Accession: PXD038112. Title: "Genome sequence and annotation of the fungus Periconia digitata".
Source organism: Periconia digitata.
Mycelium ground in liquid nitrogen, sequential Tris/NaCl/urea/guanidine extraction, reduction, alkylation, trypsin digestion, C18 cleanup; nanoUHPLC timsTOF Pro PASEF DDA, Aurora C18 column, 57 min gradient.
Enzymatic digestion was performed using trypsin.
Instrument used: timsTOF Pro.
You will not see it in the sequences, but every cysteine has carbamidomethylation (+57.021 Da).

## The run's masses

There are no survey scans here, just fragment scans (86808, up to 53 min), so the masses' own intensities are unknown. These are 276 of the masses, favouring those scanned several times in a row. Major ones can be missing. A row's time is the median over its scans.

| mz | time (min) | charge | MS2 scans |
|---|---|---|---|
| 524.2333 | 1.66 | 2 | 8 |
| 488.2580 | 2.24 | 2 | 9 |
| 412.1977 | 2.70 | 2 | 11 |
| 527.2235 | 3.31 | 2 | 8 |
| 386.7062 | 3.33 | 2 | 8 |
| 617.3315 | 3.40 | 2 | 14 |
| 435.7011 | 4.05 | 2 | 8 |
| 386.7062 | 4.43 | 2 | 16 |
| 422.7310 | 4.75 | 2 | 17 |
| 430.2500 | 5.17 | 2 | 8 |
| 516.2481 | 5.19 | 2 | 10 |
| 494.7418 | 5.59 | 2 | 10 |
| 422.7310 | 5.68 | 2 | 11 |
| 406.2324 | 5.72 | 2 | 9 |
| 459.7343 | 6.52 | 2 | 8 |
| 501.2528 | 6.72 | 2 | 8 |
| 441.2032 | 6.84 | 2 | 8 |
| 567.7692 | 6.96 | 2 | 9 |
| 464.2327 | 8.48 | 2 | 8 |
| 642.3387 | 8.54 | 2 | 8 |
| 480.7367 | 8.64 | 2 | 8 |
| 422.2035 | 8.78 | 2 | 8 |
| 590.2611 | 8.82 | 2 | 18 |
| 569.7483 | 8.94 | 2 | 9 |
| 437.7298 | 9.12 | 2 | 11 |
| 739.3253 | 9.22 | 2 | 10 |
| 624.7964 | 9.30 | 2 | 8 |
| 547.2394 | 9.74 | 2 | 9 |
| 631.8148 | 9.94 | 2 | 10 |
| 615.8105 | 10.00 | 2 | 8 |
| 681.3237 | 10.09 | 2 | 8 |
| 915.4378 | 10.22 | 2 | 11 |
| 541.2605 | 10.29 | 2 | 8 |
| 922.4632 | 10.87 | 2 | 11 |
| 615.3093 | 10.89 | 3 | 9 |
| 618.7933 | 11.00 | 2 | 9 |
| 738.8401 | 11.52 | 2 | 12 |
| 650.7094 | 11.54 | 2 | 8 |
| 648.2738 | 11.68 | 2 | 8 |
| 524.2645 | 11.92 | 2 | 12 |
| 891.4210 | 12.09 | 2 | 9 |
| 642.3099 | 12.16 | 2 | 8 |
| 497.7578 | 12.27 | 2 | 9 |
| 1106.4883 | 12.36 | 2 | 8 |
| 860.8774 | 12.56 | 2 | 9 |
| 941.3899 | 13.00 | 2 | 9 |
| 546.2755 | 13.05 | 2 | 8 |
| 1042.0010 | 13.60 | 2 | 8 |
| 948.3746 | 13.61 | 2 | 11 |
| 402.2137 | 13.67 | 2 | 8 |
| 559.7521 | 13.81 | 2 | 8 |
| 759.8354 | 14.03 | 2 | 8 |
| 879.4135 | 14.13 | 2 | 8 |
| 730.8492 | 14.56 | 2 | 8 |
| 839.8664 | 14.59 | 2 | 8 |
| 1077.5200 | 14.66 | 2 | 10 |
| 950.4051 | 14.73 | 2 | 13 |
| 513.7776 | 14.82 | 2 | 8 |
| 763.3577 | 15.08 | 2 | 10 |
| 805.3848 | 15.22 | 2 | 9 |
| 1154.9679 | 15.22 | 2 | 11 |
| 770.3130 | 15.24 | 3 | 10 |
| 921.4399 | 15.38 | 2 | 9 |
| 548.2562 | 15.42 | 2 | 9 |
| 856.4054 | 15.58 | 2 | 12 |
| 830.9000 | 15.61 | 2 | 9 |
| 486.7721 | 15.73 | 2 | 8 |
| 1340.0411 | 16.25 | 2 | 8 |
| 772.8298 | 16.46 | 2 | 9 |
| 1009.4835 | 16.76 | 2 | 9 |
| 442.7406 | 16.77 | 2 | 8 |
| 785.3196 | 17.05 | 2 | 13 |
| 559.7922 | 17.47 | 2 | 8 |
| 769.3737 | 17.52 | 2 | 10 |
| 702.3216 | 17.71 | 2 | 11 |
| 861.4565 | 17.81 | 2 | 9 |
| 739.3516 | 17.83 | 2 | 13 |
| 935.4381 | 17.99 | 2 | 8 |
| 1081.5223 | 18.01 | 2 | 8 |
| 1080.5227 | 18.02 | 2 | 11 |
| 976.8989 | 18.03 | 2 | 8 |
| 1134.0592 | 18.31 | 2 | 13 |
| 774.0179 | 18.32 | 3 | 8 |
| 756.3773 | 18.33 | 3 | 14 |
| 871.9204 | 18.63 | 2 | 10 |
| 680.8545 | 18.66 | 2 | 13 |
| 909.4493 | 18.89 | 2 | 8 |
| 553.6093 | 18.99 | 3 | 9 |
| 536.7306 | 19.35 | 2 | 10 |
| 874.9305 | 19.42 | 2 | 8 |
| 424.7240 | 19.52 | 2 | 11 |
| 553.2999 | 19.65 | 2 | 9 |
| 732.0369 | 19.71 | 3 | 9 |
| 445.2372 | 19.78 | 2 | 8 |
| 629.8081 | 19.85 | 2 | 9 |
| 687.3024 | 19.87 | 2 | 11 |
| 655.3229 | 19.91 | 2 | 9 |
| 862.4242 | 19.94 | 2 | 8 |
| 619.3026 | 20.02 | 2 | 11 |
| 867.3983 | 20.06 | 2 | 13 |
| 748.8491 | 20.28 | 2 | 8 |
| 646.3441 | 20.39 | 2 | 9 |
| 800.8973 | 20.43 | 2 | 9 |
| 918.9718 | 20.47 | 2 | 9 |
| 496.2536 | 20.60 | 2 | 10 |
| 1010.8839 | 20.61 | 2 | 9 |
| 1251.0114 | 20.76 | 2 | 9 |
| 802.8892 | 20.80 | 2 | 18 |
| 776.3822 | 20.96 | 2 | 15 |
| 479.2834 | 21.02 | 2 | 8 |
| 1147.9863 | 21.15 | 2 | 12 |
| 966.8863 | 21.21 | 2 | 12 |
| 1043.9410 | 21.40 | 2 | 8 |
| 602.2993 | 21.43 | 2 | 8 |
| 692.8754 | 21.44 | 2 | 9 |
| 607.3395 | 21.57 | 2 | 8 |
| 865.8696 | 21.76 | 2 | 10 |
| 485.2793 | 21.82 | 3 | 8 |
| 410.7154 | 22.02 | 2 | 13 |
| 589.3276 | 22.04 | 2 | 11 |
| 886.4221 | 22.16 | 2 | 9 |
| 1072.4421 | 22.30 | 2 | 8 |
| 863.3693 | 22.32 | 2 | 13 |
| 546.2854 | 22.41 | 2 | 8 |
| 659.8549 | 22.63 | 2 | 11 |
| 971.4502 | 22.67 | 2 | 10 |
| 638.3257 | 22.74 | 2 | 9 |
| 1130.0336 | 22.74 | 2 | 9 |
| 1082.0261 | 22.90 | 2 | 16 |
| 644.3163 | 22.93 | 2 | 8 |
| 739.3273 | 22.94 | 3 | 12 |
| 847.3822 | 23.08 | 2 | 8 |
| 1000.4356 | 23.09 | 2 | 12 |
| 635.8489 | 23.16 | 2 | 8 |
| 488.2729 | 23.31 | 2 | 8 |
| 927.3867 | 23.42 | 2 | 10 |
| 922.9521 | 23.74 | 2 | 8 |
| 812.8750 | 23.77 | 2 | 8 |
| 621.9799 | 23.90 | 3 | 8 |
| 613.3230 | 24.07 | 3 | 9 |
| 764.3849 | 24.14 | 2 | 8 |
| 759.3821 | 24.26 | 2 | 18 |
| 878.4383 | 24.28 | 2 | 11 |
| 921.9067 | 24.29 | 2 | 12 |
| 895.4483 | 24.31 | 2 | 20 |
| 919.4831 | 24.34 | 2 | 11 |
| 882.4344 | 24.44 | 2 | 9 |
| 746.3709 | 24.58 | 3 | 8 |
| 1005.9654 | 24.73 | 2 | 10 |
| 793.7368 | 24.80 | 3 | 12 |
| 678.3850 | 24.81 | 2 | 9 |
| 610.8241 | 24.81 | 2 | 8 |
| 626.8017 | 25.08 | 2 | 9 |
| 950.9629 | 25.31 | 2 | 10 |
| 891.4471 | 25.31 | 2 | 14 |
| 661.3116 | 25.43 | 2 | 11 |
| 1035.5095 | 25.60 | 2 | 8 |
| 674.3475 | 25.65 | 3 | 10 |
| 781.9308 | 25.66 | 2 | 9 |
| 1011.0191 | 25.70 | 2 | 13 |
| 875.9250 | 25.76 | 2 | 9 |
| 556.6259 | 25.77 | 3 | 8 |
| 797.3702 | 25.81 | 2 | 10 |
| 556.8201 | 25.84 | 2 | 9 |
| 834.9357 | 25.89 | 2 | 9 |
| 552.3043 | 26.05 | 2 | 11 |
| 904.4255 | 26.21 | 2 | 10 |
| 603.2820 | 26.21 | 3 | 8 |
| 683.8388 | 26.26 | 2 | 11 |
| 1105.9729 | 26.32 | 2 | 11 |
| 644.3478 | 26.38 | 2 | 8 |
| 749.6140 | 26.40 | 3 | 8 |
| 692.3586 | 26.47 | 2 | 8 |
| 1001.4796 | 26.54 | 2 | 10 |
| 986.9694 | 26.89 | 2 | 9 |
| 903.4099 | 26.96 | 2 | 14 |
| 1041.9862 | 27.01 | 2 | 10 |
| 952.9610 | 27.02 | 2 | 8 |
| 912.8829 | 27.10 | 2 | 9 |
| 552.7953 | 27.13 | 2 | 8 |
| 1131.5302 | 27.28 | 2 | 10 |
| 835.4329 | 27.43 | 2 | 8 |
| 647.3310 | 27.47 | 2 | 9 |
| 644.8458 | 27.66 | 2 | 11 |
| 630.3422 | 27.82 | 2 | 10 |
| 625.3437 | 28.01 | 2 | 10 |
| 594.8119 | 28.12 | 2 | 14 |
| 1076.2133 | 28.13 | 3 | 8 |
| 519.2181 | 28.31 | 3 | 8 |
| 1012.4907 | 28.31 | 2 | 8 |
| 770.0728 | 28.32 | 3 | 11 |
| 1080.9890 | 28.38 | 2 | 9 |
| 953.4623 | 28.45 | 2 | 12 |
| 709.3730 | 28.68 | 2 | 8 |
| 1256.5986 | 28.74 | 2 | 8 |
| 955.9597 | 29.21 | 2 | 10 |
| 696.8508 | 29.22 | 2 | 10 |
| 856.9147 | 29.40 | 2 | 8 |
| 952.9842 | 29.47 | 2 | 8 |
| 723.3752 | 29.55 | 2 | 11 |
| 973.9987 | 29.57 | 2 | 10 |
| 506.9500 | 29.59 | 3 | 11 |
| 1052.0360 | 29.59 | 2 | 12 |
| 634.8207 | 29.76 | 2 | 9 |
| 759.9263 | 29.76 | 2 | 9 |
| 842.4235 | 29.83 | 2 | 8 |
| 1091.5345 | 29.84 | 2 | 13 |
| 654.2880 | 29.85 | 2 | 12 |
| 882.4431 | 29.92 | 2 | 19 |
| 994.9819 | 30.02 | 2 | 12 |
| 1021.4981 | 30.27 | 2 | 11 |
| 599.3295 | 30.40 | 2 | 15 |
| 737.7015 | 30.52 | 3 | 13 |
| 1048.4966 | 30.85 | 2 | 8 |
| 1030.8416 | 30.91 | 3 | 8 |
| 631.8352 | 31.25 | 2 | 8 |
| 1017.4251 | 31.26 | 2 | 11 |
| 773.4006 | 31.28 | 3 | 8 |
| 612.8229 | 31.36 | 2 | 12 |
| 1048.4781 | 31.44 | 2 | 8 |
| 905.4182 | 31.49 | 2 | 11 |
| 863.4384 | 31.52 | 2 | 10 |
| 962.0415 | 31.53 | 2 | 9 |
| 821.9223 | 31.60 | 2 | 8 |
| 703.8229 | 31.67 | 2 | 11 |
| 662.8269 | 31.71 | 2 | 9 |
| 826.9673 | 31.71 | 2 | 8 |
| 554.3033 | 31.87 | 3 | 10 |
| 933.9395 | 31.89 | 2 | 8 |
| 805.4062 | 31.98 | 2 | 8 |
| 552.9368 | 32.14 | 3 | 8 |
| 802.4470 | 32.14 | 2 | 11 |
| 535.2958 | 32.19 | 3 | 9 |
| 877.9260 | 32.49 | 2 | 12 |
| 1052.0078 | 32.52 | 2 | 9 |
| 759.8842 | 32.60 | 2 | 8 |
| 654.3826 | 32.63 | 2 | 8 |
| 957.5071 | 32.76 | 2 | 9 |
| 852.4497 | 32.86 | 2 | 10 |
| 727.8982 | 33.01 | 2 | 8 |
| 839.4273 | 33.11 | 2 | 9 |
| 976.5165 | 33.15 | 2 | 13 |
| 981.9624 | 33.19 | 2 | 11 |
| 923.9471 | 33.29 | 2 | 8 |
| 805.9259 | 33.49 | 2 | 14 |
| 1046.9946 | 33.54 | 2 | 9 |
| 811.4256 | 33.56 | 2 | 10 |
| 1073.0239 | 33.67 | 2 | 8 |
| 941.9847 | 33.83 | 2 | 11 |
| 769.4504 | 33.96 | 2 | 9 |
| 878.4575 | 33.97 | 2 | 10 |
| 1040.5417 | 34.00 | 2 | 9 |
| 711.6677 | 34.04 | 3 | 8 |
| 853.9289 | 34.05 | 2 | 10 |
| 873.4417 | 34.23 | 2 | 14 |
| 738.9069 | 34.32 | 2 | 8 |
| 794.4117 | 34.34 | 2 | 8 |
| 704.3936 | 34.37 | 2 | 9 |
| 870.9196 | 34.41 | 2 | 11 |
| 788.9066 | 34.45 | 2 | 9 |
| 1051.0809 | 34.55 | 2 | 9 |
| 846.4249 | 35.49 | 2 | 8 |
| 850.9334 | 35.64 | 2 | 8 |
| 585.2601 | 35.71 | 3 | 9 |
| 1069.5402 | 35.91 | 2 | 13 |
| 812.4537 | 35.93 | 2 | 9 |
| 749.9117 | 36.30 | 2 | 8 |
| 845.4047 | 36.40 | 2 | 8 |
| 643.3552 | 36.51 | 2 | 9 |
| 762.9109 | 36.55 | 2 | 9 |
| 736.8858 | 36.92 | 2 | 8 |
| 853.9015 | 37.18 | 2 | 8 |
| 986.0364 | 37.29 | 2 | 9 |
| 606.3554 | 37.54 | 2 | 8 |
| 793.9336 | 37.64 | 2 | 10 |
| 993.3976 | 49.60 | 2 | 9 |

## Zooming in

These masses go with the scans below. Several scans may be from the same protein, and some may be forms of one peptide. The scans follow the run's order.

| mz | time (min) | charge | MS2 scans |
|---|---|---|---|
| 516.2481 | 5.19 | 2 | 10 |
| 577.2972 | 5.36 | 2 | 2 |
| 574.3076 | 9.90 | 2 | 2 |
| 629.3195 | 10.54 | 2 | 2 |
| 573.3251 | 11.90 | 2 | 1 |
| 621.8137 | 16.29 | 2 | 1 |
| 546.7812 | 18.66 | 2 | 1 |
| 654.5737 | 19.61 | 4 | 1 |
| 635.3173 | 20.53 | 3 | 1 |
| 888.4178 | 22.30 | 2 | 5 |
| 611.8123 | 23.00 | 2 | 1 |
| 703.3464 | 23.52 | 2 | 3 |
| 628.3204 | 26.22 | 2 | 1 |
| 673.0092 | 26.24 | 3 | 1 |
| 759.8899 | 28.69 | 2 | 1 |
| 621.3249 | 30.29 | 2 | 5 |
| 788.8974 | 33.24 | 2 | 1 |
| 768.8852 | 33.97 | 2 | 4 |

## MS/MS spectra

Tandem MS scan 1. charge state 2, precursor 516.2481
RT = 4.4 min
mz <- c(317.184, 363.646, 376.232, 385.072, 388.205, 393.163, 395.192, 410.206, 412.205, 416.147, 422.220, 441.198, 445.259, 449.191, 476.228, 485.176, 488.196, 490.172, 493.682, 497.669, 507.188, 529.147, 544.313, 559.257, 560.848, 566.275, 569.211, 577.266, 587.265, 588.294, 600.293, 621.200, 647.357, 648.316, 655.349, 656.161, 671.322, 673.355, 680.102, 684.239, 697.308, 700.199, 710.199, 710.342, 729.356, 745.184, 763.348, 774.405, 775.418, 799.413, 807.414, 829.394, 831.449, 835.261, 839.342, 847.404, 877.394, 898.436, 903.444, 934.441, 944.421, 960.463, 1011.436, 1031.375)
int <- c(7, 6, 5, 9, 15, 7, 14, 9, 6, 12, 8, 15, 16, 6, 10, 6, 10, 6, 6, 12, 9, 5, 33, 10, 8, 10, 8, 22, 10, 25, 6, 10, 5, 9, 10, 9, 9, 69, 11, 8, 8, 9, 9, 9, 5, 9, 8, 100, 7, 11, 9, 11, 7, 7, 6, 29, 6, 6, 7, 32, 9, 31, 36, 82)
Suggested sequence: AGETEVQAAR 90%
Source protein: PCI domain-containing protein (PDIGIT_LOCUS4688, A0A9W4U8H1)
Annotated peaks: 488.20 (b5); 544.31 (y5); 587.27 (b6); 655.35 (y6-18); 673.36 (y6); 697.31 (b7-18); 774.41 (y7); 903.44 (y8); 960.46 (y9)

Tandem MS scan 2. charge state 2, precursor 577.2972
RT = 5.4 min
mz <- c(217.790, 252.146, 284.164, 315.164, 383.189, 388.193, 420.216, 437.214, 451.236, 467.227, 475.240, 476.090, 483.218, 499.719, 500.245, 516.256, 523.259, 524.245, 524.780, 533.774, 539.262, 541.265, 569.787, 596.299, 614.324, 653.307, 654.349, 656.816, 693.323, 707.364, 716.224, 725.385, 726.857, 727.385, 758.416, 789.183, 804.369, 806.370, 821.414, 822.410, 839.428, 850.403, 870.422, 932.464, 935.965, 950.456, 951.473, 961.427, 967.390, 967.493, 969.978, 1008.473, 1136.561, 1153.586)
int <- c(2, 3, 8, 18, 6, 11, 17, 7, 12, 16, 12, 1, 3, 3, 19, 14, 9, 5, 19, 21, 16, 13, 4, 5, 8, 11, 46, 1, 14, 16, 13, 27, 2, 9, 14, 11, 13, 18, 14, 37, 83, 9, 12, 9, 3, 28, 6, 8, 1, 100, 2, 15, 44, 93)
Suggested sequence: SVQNAIQEHK 99%
Source protein: PCI domain-containing protein (PDIGIT_LOCUS4688, A0A9W4U8H1)
Annotated peaks: 284.16 (y2); 315.16 (b3); 420.22 (y7(2+)); 475.24 (y8-18(2+)); 483.22 (b5-17); 500.25 (b5); 523.26 (y4-18); 524.25 (y4-17); 524.78 (y9-18(2+)); 533.77 (y9(2+)); 541.27 (y4); 596.30 (b6-17); 654.35 (y5); 707.36 (y6-18); 725.39 (y6); 821.41 (y7-18); 822.41 (y7-17); 839.43 (y7); 870.42 (b8); 950.46 (y8-17); 967.49 (y8); 1153.59 (prec)

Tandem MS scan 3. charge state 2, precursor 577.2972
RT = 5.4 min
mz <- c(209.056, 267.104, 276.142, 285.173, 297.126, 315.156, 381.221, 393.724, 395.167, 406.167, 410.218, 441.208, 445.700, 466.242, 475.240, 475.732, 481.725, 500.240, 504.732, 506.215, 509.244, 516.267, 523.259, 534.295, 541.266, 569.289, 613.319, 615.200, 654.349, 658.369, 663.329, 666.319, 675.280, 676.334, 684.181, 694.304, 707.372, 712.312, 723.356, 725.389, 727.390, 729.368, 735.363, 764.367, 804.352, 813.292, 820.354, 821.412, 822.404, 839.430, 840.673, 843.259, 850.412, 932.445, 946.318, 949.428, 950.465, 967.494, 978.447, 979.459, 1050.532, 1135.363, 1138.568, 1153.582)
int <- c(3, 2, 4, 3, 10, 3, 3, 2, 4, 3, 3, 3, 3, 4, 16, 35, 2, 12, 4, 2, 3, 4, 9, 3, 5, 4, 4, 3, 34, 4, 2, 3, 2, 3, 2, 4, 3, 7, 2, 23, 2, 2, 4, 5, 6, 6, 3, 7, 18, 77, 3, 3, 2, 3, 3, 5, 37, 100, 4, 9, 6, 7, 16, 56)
The same precursor as scan 2 and at about the same time. The peaks in common include scan 2's b5, y4, y5, y6, y7 and y8.
Suggested sequence: SVQNAIQEHK 99%
Source protein: PCI domain-containing protein (PDIGIT_LOCUS4688, A0A9W4U8H1)
Annotated peaks: 267.10 (internal-EH); 475.24 (y8-18(2+)); 475.73 (y8-17(2+)); 500.24 (b5); 523.26 (y4-18); 541.27 (y4); 613.32 (b6); 654.35 (y5); 707.37 (y6-18); 723.36 (b7-18); 725.39 (y6); 821.41 (y7-18); 822.40 (y7-17); 839.43 (y7); 950.47 (y8-17); 967.49 (y8); 1153.58 (prec)

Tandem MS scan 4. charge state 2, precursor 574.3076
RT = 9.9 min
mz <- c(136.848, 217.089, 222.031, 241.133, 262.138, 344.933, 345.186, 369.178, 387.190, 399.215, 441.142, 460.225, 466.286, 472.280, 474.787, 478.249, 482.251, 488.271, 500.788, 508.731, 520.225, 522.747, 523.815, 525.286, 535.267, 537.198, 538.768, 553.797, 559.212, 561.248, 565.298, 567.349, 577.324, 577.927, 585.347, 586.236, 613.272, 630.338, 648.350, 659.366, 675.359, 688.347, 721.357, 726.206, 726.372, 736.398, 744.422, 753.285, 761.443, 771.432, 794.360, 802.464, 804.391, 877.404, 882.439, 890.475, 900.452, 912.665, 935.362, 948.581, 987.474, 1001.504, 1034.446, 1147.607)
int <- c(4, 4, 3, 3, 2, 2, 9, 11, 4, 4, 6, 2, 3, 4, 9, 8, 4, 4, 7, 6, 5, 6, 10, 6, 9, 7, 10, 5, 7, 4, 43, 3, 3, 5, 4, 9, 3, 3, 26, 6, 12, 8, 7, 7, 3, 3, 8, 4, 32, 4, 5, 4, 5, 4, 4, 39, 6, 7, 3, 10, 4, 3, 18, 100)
Suggested sequence: EKELLGTETK 99%
Source protein: NADH dehydrogenase [ubiquinone] 1 alpha subcomplex subunit 13 (PDIGIT_LOCUS12244, A0A9W4UQ62)
Annotated peaks: 369.18 (b3-18); 387.19 (b3); 478.25 (y4); 482.25 (b4-18); 500.79 (y9-18(2+)); 535.27 (y5); 565.30 (prec-18(2+)); 630.34 (y6-18); 648.35 (y6); 744.42 (y7-17); 761.44 (y7); 771.43 (b7); 882.44 (b8-18); 890.48 (y8); 900.45 (b8); 1001.50 (b9); 1147.61 (prec)

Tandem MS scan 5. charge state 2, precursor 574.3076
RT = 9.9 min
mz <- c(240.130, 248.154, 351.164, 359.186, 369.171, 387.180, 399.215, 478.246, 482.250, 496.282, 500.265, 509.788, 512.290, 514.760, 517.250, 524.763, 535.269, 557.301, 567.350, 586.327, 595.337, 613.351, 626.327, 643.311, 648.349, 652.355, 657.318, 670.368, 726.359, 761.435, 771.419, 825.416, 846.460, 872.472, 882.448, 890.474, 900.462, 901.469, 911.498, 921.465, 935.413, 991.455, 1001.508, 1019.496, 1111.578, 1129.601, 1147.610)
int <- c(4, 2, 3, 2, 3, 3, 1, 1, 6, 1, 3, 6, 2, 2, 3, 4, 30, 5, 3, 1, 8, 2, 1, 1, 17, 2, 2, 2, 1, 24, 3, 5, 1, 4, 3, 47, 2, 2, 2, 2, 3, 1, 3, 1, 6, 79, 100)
Same precursor as scan 4 and at about the same time. Shared peaks include that scan's b7, b8, b9, y4, y5, y6, y7 and y8.
Suggested sequence: EKELLGTETK 99%
Source protein: NADH dehydrogenase [ubiquinone] 1 alpha subcomplex subunit 13 (PDIGIT_LOCUS12244, A0A9W4UQ62)
Annotated peaks: 240.13 (b2-18); 248.15 (y2); 359.19 (a3); 369.17 (b3-18); 387.18 (b3); 478.25 (y4); 482.25 (b4-18); 500.27 (b4); 509.79 (y9(2+)); 517.25 (y5-18); 535.27 (y5); 595.34 (b5-18); 613.35 (b5); 648.35 (y6); 652.36 (b6-18); 670.37 (b6); 761.44 (y7); 771.42 (b7); 872.47 (y8-18); 882.45 (b8-18); 890.47 (y8); 900.46 (b8); 1001.51 (b9); 1147.61 (prec)

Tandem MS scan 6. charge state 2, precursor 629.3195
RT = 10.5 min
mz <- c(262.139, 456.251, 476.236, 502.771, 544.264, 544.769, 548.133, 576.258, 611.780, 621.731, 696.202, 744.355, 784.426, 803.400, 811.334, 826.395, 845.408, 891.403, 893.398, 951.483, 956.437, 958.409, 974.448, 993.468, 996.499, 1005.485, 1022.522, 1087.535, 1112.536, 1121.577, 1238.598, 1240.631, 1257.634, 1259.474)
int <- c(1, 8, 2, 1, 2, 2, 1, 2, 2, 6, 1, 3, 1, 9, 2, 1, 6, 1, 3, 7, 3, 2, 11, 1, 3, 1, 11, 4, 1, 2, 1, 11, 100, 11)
Suggested sequence: GIIETNRPDDK 99%
Source protein: PCI domain-containing protein (PDIGIT_LOCUS4688, A0A9W4U8H1)
Annotated peaks: 262.14 (y2); 544.26 (y9(2+)); 744.36 (y6); 784.43 (b7); 845.41 (y7); 956.44 (y8-18); 974.45 (y8); 996.50 (b9); 1087.54 (y9); 1257.63 (prec)
Further peaks fit a co-eluting peptide: HVAPPVSDPPSR, 2+, precursor 629.83. Ions: 456.25 (y4); 803.40 (b8); 951.48 (y9); 1022.52 (y10)

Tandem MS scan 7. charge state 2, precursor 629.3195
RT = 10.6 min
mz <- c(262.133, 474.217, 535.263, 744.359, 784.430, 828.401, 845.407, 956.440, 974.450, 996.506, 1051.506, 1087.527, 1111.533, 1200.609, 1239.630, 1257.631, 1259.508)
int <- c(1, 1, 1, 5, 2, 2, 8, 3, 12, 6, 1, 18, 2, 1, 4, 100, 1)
Same precursor as scan 6 and at about the same time. Recurring here: scan 6's b7, b9, y6, y7, y8 and y9.
Suggested sequence: GIIETNRPDDK 99%
Source protein: PCI domain-containing protein (PDIGIT_LOCUS4688, A0A9W4U8H1)
Annotated peaks: 474.22 (y4); 535.26 (y9-18(2+)); 744.36 (y6); 784.43 (b7); 845.41 (y7); 956.44 (y8-18); 974.45 (y8); 996.51 (b9); 1087.53 (y9); 1111.53 (b10); 1200.61 (y10); 1257.63 (prec)

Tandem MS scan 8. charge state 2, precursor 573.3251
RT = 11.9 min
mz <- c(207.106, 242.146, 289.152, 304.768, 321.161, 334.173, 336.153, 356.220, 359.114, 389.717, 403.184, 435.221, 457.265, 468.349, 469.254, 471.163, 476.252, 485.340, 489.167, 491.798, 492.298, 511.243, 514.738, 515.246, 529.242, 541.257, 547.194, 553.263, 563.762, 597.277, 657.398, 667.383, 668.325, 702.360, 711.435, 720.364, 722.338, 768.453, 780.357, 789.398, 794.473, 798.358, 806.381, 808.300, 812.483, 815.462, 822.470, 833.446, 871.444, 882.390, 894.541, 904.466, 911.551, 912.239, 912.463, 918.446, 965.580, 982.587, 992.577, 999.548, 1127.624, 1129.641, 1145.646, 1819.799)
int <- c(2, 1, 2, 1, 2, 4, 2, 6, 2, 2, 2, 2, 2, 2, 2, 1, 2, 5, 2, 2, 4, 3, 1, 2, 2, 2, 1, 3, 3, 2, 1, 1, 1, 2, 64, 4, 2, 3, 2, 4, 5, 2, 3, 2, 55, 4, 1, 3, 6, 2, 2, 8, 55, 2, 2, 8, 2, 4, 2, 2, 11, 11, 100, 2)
Suggested sequence: YAVTPEKPLK 99%
Source protein: NADH dehydrogenase [ubiquinone] 1 alpha subcomplex subunit 13 (PDIGIT_LOCUS12244, A0A9W4UQ62)
Annotated peaks: 334.17 (b3); 356.22 (y6(2+)); 435.22 (b4); 485.34 (y4); 491.80 (y9(2+)); 711.44 (y6); 794.47 (y7-18); 812.48 (y7); 911.55 (y8); 982.59 (y9); 999.55 (b9); 1145.65 (prec)

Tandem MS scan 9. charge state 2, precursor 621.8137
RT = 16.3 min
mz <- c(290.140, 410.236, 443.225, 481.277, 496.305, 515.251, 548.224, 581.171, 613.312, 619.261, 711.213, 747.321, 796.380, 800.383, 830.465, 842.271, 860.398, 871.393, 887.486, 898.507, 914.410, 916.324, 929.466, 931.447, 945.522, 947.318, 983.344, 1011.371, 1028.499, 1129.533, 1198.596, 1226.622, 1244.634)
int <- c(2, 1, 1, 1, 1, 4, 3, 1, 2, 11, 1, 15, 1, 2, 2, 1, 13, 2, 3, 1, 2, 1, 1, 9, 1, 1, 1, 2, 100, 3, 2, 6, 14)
Suggested sequence: LTPALQAEEDR 99%
Source protein: NADH dehydrogenase [ubiquinone] 1 alpha subcomplex subunit 13 (PDIGIT_LOCUS12244, A0A9W4UQ62)
Annotated peaks: 290.14 (y2); 410.24 (internal-PALQ); 496.31 (b5); 548.22 (y4); 613.31 (prec-17(2+)); 619.26 (y5); 747.32 (y6); 860.40 (y7); 914.41 (y8-17); 931.45 (y8); 1028.50 (y9); 1129.53 (y10)

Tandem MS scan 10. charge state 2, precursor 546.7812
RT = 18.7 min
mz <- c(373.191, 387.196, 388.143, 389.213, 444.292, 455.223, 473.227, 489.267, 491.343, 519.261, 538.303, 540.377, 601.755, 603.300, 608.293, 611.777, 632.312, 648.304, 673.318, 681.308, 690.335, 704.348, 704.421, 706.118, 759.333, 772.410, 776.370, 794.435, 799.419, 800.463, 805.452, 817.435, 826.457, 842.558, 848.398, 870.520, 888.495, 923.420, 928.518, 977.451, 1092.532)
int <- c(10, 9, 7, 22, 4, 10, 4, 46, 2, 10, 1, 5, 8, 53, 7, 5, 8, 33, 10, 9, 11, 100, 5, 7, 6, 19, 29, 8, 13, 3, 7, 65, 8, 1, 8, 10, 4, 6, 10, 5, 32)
Suggested sequence: FQLTNPASSK 99%
Source protein: PCI domain-containing protein (PDIGIT_LOCUS4688, A0A9W4U8H1)
Annotated peaks: 389.21 (b3); 473.23 (b4-17); 489.27 (y5); 603.30 (y6); 704.35 (y7); 772.41 (b7); 799.42 (y8-18); 817.44 (y8)

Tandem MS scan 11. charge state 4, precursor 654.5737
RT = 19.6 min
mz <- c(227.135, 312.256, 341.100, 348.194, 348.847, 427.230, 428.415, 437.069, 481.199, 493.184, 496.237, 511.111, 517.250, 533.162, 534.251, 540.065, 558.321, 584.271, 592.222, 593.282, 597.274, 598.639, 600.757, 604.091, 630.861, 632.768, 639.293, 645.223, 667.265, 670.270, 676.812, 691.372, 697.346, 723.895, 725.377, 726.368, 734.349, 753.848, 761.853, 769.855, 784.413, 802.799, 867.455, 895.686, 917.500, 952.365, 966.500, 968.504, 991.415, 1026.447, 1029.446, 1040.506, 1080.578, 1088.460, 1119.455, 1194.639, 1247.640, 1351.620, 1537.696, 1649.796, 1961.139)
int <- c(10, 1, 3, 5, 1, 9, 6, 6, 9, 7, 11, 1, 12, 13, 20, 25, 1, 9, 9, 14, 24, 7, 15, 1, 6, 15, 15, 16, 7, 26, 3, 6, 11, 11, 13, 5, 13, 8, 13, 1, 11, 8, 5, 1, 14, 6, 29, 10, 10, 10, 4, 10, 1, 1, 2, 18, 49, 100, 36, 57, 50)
Suggested sequence: not identified

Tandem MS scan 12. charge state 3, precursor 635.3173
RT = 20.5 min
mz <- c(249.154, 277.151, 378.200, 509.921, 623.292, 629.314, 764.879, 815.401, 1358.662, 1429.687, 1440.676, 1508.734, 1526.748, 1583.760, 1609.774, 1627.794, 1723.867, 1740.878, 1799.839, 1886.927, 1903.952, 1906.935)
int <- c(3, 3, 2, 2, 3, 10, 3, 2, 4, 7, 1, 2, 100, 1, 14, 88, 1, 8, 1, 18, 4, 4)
Suggested sequence: YLTPALQAEEDRDQVR 90%
Source protein: NADH dehydrogenase [ubiquinone] 1 alpha subcomplex subunit 13 (PDIGIT_LOCUS12244, A0A9W4UQ62)
Annotated peaks: 277.15 (b2); 378.20 (b3); 623.29 (y10(2+)); 629.31 (prec-18(3+)); 1358.66 (y11); 1429.69 (y12); 1508.73 (y13-18); 1526.75 (y13); 1609.77 (y14-18); 1627.79 (y14); 1740.88 (y15); 1903.95 (prec)

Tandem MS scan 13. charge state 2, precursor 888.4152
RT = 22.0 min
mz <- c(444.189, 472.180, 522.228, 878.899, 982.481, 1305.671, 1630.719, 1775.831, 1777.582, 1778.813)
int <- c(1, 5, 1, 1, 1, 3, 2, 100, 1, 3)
Suggested sequence: PQDMPPQGGYAPVQYK 60%
Source protein: NADH dehydrogenase [ubiquinone] 1 alpha subcomplex subunit 13 (PDIGIT_LOCUS12244, A0A9W4UQ62), if the peptide is right
Annotated peaks: 444.19 (a4); 472.18 (b4); 982.48 (y9); 1775.83 (prec)

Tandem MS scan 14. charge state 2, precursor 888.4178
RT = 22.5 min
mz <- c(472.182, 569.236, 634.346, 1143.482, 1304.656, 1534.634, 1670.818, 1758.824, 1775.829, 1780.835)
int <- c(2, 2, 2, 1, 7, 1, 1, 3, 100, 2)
Suggested sequence: PQDMPPQGGYAPVQYK 60%
Source protein: NADH dehydrogenase [ubiquinone] 1 alpha subcomplex subunit 13 (PDIGIT_LOCUS12244, A0A9W4UQ62), if the peptide is right
Annotated peaks: 472.18 (b4); 569.24 (b5); 634.35 (y5); 1304.66 (y12)

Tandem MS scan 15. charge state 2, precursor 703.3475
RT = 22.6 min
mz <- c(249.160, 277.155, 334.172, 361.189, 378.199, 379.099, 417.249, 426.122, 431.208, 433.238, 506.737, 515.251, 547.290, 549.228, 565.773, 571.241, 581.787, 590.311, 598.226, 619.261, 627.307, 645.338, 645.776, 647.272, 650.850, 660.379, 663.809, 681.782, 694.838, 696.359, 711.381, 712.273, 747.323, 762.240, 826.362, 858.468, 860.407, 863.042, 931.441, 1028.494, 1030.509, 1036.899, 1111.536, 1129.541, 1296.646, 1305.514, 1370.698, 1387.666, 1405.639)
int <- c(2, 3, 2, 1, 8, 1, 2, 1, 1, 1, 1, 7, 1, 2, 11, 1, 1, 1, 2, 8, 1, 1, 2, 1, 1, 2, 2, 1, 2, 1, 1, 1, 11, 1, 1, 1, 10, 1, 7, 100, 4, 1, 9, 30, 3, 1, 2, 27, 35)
Compared with scan 9, the neutral mass is about 163.07 Da heavier. Recurring here: that scan's y5, y6, y7, y8, y9 and y10.
Suggested sequence: YLTPALQAEEDR 99%
Source protein: NADH dehydrogenase [ubiquinone] 1 alpha subcomplex subunit 13 (PDIGIT_LOCUS12244, A0A9W4UQ62)
Annotated peaks: 249.16 (a2); 277.16 (b2); 378.20 (b3); 619.26 (y5); 694.84 (prec-17(2+)); 747.32 (y6); 858.47 (b8); 860.41 (y7); 931.44 (y8); 1028.49 (y9); 1111.54 (y10-18); 1129.54 (y10)

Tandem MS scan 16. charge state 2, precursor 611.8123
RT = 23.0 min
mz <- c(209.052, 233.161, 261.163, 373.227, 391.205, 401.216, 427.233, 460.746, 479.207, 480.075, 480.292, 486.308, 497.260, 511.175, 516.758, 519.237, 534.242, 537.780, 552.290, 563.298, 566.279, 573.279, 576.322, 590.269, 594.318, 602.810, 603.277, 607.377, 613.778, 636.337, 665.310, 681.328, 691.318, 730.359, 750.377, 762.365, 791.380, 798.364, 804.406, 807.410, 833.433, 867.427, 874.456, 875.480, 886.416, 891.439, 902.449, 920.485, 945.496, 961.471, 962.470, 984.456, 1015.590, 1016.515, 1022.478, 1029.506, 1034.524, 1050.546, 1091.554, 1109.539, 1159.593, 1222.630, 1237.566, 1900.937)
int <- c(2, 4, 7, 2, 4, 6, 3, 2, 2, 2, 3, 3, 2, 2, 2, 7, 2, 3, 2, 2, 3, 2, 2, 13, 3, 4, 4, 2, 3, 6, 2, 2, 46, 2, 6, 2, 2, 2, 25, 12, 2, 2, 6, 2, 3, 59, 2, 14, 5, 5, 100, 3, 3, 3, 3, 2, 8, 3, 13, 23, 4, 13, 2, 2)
Suggested sequence: LFASLTAENEK 99%
Source protein: PCI domain-containing protein (PDIGIT_LOCUS4688, A0A9W4U8H1)
Annotated peaks: 233.16 (a2); 261.16 (b2); 401.22 (b4-18); 519.24 (y4); 590.27 (y5); 602.81 (prec-18(2+)); 691.32 (y6); 804.41 (y7); 833.43 (b8); 891.44 (y8); 962.47 (y9); 1109.54 (y10); 1222.63 (prec)

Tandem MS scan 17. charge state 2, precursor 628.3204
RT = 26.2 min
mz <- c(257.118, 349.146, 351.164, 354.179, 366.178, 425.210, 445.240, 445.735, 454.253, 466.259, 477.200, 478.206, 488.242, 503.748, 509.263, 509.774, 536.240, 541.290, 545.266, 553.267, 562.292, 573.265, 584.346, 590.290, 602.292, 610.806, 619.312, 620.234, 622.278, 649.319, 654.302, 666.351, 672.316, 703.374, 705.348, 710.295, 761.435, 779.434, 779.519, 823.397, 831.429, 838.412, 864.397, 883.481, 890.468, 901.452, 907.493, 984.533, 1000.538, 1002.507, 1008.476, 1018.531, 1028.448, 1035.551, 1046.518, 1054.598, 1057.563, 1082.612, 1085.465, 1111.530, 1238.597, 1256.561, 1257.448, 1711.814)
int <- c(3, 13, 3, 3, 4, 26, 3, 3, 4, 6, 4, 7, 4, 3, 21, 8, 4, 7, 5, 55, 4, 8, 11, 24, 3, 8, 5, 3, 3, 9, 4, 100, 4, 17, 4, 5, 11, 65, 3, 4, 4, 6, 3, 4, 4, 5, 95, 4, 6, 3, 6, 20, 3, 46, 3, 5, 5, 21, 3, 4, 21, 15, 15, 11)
Suggested sequence: GYQQLLQSYR 99%
Source protein: PCI domain-containing protein (PDIGIT_LOCUS4688, A0A9W4U8H1)
Annotated peaks: 349.15 (b3); 425.21 (y3); 445.24 (y7-18(2+)); 445.74 (y7-17(2+)); 454.25 (y7(2+)); 477.20 (b4); 536.24 (y4-17); 553.27 (y4); 562.29 (a5); 573.27 (b5-17); 590.29 (b5); 619.31 (prec-18(2+)); 649.32 (y5-17); 666.35 (y5); 703.37 (b6); 779.43 (y6); 831.43 (b7); 890.47 (y7-17); 907.49 (y7); 1018.53 (y8-17); 1035.55 (y8)

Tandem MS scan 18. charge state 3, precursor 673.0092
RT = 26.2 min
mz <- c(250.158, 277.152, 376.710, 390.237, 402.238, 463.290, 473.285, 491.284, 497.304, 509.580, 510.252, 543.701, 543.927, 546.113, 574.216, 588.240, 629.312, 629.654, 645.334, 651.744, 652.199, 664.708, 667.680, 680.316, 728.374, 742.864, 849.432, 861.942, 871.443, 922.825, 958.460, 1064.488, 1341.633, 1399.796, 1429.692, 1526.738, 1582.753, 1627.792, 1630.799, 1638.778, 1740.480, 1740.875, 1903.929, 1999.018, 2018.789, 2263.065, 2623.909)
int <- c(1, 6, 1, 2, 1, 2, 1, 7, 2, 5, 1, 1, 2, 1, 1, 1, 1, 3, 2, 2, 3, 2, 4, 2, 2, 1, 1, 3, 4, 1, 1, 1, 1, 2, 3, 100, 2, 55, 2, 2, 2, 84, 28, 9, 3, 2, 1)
Against scan 12, this peptide measures about 113.08 Da heavier. Recurring here: scan 12's y12, y13, y14 and y15. Moved by the same mass: scan 12's b2 to 390.24 (b3 here), b3 to 491.28 (b4 here).
Suggested sequence: IYLTPALQAEEDRDQVR 90%
Source protein: NADH dehydrogenase [ubiquinone] 1 alpha subcomplex subunit 13 (PDIGIT_LOCUS12244, A0A9W4UQ62)
Annotated peaks: 277.15 (b2); 390.24 (b3); 402.24 (y3); 463.29 (a4); 491.28 (b4); 861.94 (y15-18(2+)); 1341.63 (y11-17); 1429.69 (y12); 1526.74 (y13); 1627.79 (y14); 1740.88 (y15); 1903.93 (y16)

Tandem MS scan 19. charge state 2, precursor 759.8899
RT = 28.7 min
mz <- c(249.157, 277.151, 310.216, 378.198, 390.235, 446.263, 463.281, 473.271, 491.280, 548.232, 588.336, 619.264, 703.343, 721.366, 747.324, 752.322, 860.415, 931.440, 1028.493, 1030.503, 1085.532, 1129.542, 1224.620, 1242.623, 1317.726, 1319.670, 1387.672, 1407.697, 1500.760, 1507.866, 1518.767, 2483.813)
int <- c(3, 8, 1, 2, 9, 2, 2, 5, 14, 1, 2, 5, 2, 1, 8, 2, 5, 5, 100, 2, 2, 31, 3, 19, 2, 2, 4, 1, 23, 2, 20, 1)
Against scan 15, this peptide measures about 113.08 Da heavier. The peaks in common include that scan's y5, y6, y7, y8, y9 and y10. Moved by the same mass: that scan's b2 to 390.24 (b3 here), b3 to 491.28 (b4 here).
Suggested sequence: IYLTPALQAEEDR 99%
Source protein: NADH dehydrogenase [ubiquinone] 1 alpha subcomplex subunit 13 (PDIGIT_LOCUS12244, A0A9W4UQ62)
Annotated peaks: 249.16 (a2); 277.15 (b2); 378.20 (internal-YLT); 390.24 (b3); 473.27 (b4-18); 491.28 (b4); 548.23 (y4); 588.34 (b5); 619.26 (y5); 703.34 (y12(2+)); 747.32 (y6); 860.42 (y7); 931.44 (y8); 1028.49 (y9); 1129.54 (y10); 1224.62 (y11-18); 1242.62 (y11); 1387.67 (y12-18); 1518.77 (prec)

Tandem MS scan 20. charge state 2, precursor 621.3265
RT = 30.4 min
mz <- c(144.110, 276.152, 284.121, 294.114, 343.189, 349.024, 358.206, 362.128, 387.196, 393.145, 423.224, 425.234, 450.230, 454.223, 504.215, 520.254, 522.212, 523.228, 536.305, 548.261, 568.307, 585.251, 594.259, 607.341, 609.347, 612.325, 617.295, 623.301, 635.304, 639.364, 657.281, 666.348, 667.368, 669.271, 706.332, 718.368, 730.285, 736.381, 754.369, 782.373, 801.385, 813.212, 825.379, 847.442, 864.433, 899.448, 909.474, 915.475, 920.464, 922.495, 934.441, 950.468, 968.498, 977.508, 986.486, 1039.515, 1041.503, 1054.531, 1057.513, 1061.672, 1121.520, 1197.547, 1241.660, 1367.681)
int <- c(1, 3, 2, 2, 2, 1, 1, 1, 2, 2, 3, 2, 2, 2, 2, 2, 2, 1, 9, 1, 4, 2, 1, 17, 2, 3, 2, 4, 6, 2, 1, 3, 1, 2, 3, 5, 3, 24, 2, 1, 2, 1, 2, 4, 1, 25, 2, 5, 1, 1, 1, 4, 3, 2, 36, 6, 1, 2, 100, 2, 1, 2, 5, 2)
Suggested sequence: AIASYEAIFEK 90%
Source protein: PCI domain-containing protein (PDIGIT_LOCUS4688, A0A9W4U8H1)
Annotated peaks: 276.15 (y2); 343.19 (b4); 423.22 (y3); 450.23 (y7(2+)); 520.25 (y9-18(2+)); 536.31 (y4); 607.34 (y5); 612.33 (prec-18(2+)); 617.30 (b6-18); 635.30 (b6); 706.33 (b7); 718.37 (y6-18); 736.38 (y6); 899.45 (y7); 986.49 (y8); 1039.52 (y9-18); 1057.51 (y9)

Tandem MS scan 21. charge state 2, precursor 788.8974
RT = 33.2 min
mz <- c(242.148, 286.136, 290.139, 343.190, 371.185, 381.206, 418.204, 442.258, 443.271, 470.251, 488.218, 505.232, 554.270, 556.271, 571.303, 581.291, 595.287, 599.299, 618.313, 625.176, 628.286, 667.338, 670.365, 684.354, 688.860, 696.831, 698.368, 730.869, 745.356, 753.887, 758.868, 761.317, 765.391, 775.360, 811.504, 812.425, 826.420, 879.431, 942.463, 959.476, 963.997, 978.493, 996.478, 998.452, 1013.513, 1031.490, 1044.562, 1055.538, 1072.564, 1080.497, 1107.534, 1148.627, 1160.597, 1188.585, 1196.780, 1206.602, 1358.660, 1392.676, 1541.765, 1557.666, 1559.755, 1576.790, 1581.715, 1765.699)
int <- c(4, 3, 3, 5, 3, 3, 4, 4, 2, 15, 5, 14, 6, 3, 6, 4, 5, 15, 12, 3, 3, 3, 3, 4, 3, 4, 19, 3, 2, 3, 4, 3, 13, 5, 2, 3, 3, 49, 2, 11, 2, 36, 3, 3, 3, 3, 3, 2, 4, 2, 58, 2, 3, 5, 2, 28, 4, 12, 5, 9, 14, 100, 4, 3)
Suggested sequence: ALGEVEVNFLSQDR 99%
Source protein: PCI domain-containing protein (PDIGIT_LOCUS4688, A0A9W4U8H1)
Annotated peaks: 242.15 (b3); 286.14 (internal-GEV); 290.14 (y2); 371.19 (b4); 418.20 (y3); 470.25 (b5); 505.23 (y4); 554.27 (y9(2+)); 571.30 (a6); 581.29 (b6-18); 595.29 (y10-17(2+)); 599.30 (b6); 618.31 (y5); 696.83 (y12(2+)); 698.37 (b7); 765.39 (y6); 879.43 (y7); 959.48 (b9); 978.49 (y8); 1044.56 (a10); 1055.54 (b10-17); 1072.56 (b10); 1107.53 (y9); 1188.59 (y10-18); 1206.60 (y10); 1392.68 (y12); 1576.79 (prec)

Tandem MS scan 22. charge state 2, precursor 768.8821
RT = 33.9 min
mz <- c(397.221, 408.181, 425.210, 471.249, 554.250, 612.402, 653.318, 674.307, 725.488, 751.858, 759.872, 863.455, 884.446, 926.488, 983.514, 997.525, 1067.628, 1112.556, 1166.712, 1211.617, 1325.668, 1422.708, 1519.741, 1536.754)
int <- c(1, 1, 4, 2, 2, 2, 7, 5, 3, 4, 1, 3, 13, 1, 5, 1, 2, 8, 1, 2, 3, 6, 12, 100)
Suggested sequence: NPNVEVPLPWDEK 99%
Source protein: PCI domain-containing protein (PDIGIT_LOCUS4688, A0A9W4U8H1)
Annotated peaks: 397.22 (internal-LPW); 408.18 (b4-17); 425.21 (b4); 554.25 (b5); 653.32 (b6); 674.31 (y5); 759.87 (prec-18(2+)); 863.46 (b8); 884.45 (y7); 983.51 (y8); 1112.56 (y9); 1211.62 (y10); 1325.67 (y11); 1422.71 (y12); 1536.75 (prec)
Further peaks fit a co-eluting peptide: AVSNVNDIIAPALIK, 2+, precursor 769.45. Ions: 471.25 (b5); 612.40 (y6); 725.49 (y7); 926.49 (b9); 997.53 (b10); 1067.63 (y10)

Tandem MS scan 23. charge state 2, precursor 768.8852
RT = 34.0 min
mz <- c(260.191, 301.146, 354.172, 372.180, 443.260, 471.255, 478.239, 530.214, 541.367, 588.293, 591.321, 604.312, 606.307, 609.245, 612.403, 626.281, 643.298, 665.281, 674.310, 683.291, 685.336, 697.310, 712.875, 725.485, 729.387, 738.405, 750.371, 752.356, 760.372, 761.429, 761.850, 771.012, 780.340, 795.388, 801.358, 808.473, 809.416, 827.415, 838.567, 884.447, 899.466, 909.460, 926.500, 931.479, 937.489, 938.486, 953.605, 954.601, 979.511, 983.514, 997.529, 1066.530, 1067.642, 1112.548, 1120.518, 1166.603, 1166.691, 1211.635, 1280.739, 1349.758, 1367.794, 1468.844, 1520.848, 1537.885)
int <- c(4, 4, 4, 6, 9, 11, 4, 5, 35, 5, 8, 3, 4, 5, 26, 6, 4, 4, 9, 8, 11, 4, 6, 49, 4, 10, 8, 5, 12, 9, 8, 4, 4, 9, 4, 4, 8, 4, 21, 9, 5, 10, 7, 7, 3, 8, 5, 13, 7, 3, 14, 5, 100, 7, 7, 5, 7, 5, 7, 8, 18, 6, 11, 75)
Same precursor as scan 22 and at about the same time. The peaks in common include scan 22's y5, y7, y8, y9 and y10.
Suggested sequence: NPNVEVPLPWDEK 90%
Source protein: PCI domain-containing protein (PDIGIT_LOCUS4688, A0A9W4U8H1)
Annotated peaks: 606.31 (y10(2+)); 674.31 (y5); 750.37 (b7); 760.37 (prec-17(2+)); 884.45 (y7); 983.51 (y8); 1112.55 (y9); 1211.64 (y10)
Further peaks fit a co-eluting peptide: AVSNVNDIIAPALIK, 2+, precursor 769.45. Ions: 471.26 (b5); 541.37 (y5); 612.40 (y6); 725.49 (y7); 838.57 (y8); 997.53 (b10); 1067.64 (y10)

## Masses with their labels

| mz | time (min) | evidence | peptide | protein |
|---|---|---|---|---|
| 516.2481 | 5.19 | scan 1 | AGETEVQAAR | PCI domain-containing protein (A0A9W4U8H1) |
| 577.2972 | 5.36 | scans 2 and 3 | SVQNAIQEHK | PCI domain-containing protein (A0A9W4U8H1) |
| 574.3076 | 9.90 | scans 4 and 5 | EKELLGTETK | NADH dehydrogenase [ubiquinone] 1 alpha subcomplex subunit 13 (A0A9W4UQ62) |
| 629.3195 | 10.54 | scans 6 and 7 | GIIETNRPDDK | PCI domain-containing protein (A0A9W4U8H1) |
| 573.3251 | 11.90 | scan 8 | YAVTPEKPLK | NADH dehydrogenase [ubiquinone] 1 alpha subcomplex subunit 13 (A0A9W4UQ62) |
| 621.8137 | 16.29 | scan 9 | LTPALQAEEDR | NADH dehydrogenase [ubiquinone] 1 alpha subcomplex subunit 13 (A0A9W4UQ62) |
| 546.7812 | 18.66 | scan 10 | FQLTNPASSK | PCI domain-containing protein (A0A9W4U8H1) |
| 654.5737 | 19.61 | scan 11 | no label | - |
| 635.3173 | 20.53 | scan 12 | YLTPALQAEEDRDQVR | NADH dehydrogenase [ubiquinone] 1 alpha subcomplex subunit 13 (A0A9W4UQ62) |
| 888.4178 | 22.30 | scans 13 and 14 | PQDMPPQGGYAPVQYK (uncertain) | NADH dehydrogenase [ubiquinone] 1 alpha subcomplex subunit 13 (A0A9W4UQ62), if the peptide is right |
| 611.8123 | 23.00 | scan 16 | LFASLTAENEK | PCI domain-containing protein (A0A9W4U8H1) |
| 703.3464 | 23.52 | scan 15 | YLTPALQAEEDR | NADH dehydrogenase [ubiquinone] 1 alpha subcomplex subunit 13 (A0A9W4UQ62) |
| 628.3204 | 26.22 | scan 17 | GYQQLLQSYR | PCI domain-containing protein (A0A9W4U8H1) |
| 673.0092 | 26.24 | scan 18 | IYLTPALQAEEDRDQVR | NADH dehydrogenase [ubiquinone] 1 alpha subcomplex subunit 13 (A0A9W4UQ62) |
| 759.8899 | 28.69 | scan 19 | IYLTPALQAEEDR | NADH dehydrogenase [ubiquinone] 1 alpha subcomplex subunit 13 (A0A9W4UQ62) |
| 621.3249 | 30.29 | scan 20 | AIASYEAIFEK | PCI domain-containing protein (A0A9W4U8H1) |
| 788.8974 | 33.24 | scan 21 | ALGEVEVNFLSQDR | PCI domain-containing protein (A0A9W4U8H1) |
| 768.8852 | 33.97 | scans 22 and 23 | NPNVEVPLPWDEK | PCI domain-containing protein (A0A9W4U8H1) |

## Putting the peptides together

- Scans 1, 2, 3, 6, 7, 10, 16, 17, 20, 21, 22 and 23: 9 peptides of PCI domain-containing protein (PDIGIT_LOCUS4688, A0A9W4U8H1). These scans cover residues 19-28, 37-46, 91-114, 130-139, 155-165, 363-376, 393-402 and 442-452 of its 485 residues.
- Scans 4, 5, 8, 9, 12, 15, 18 and 19: 7 peptides of NADH dehydrogenase [ubiquinone] 1 alpha subcomplex subunit 13 (PDIGIT_LOCUS12244, A0A9W4UQ62). These scans cover residues 64-80, 89-98 and 110-119 of its 119 residues. Scans 13 and 14 may belong here too.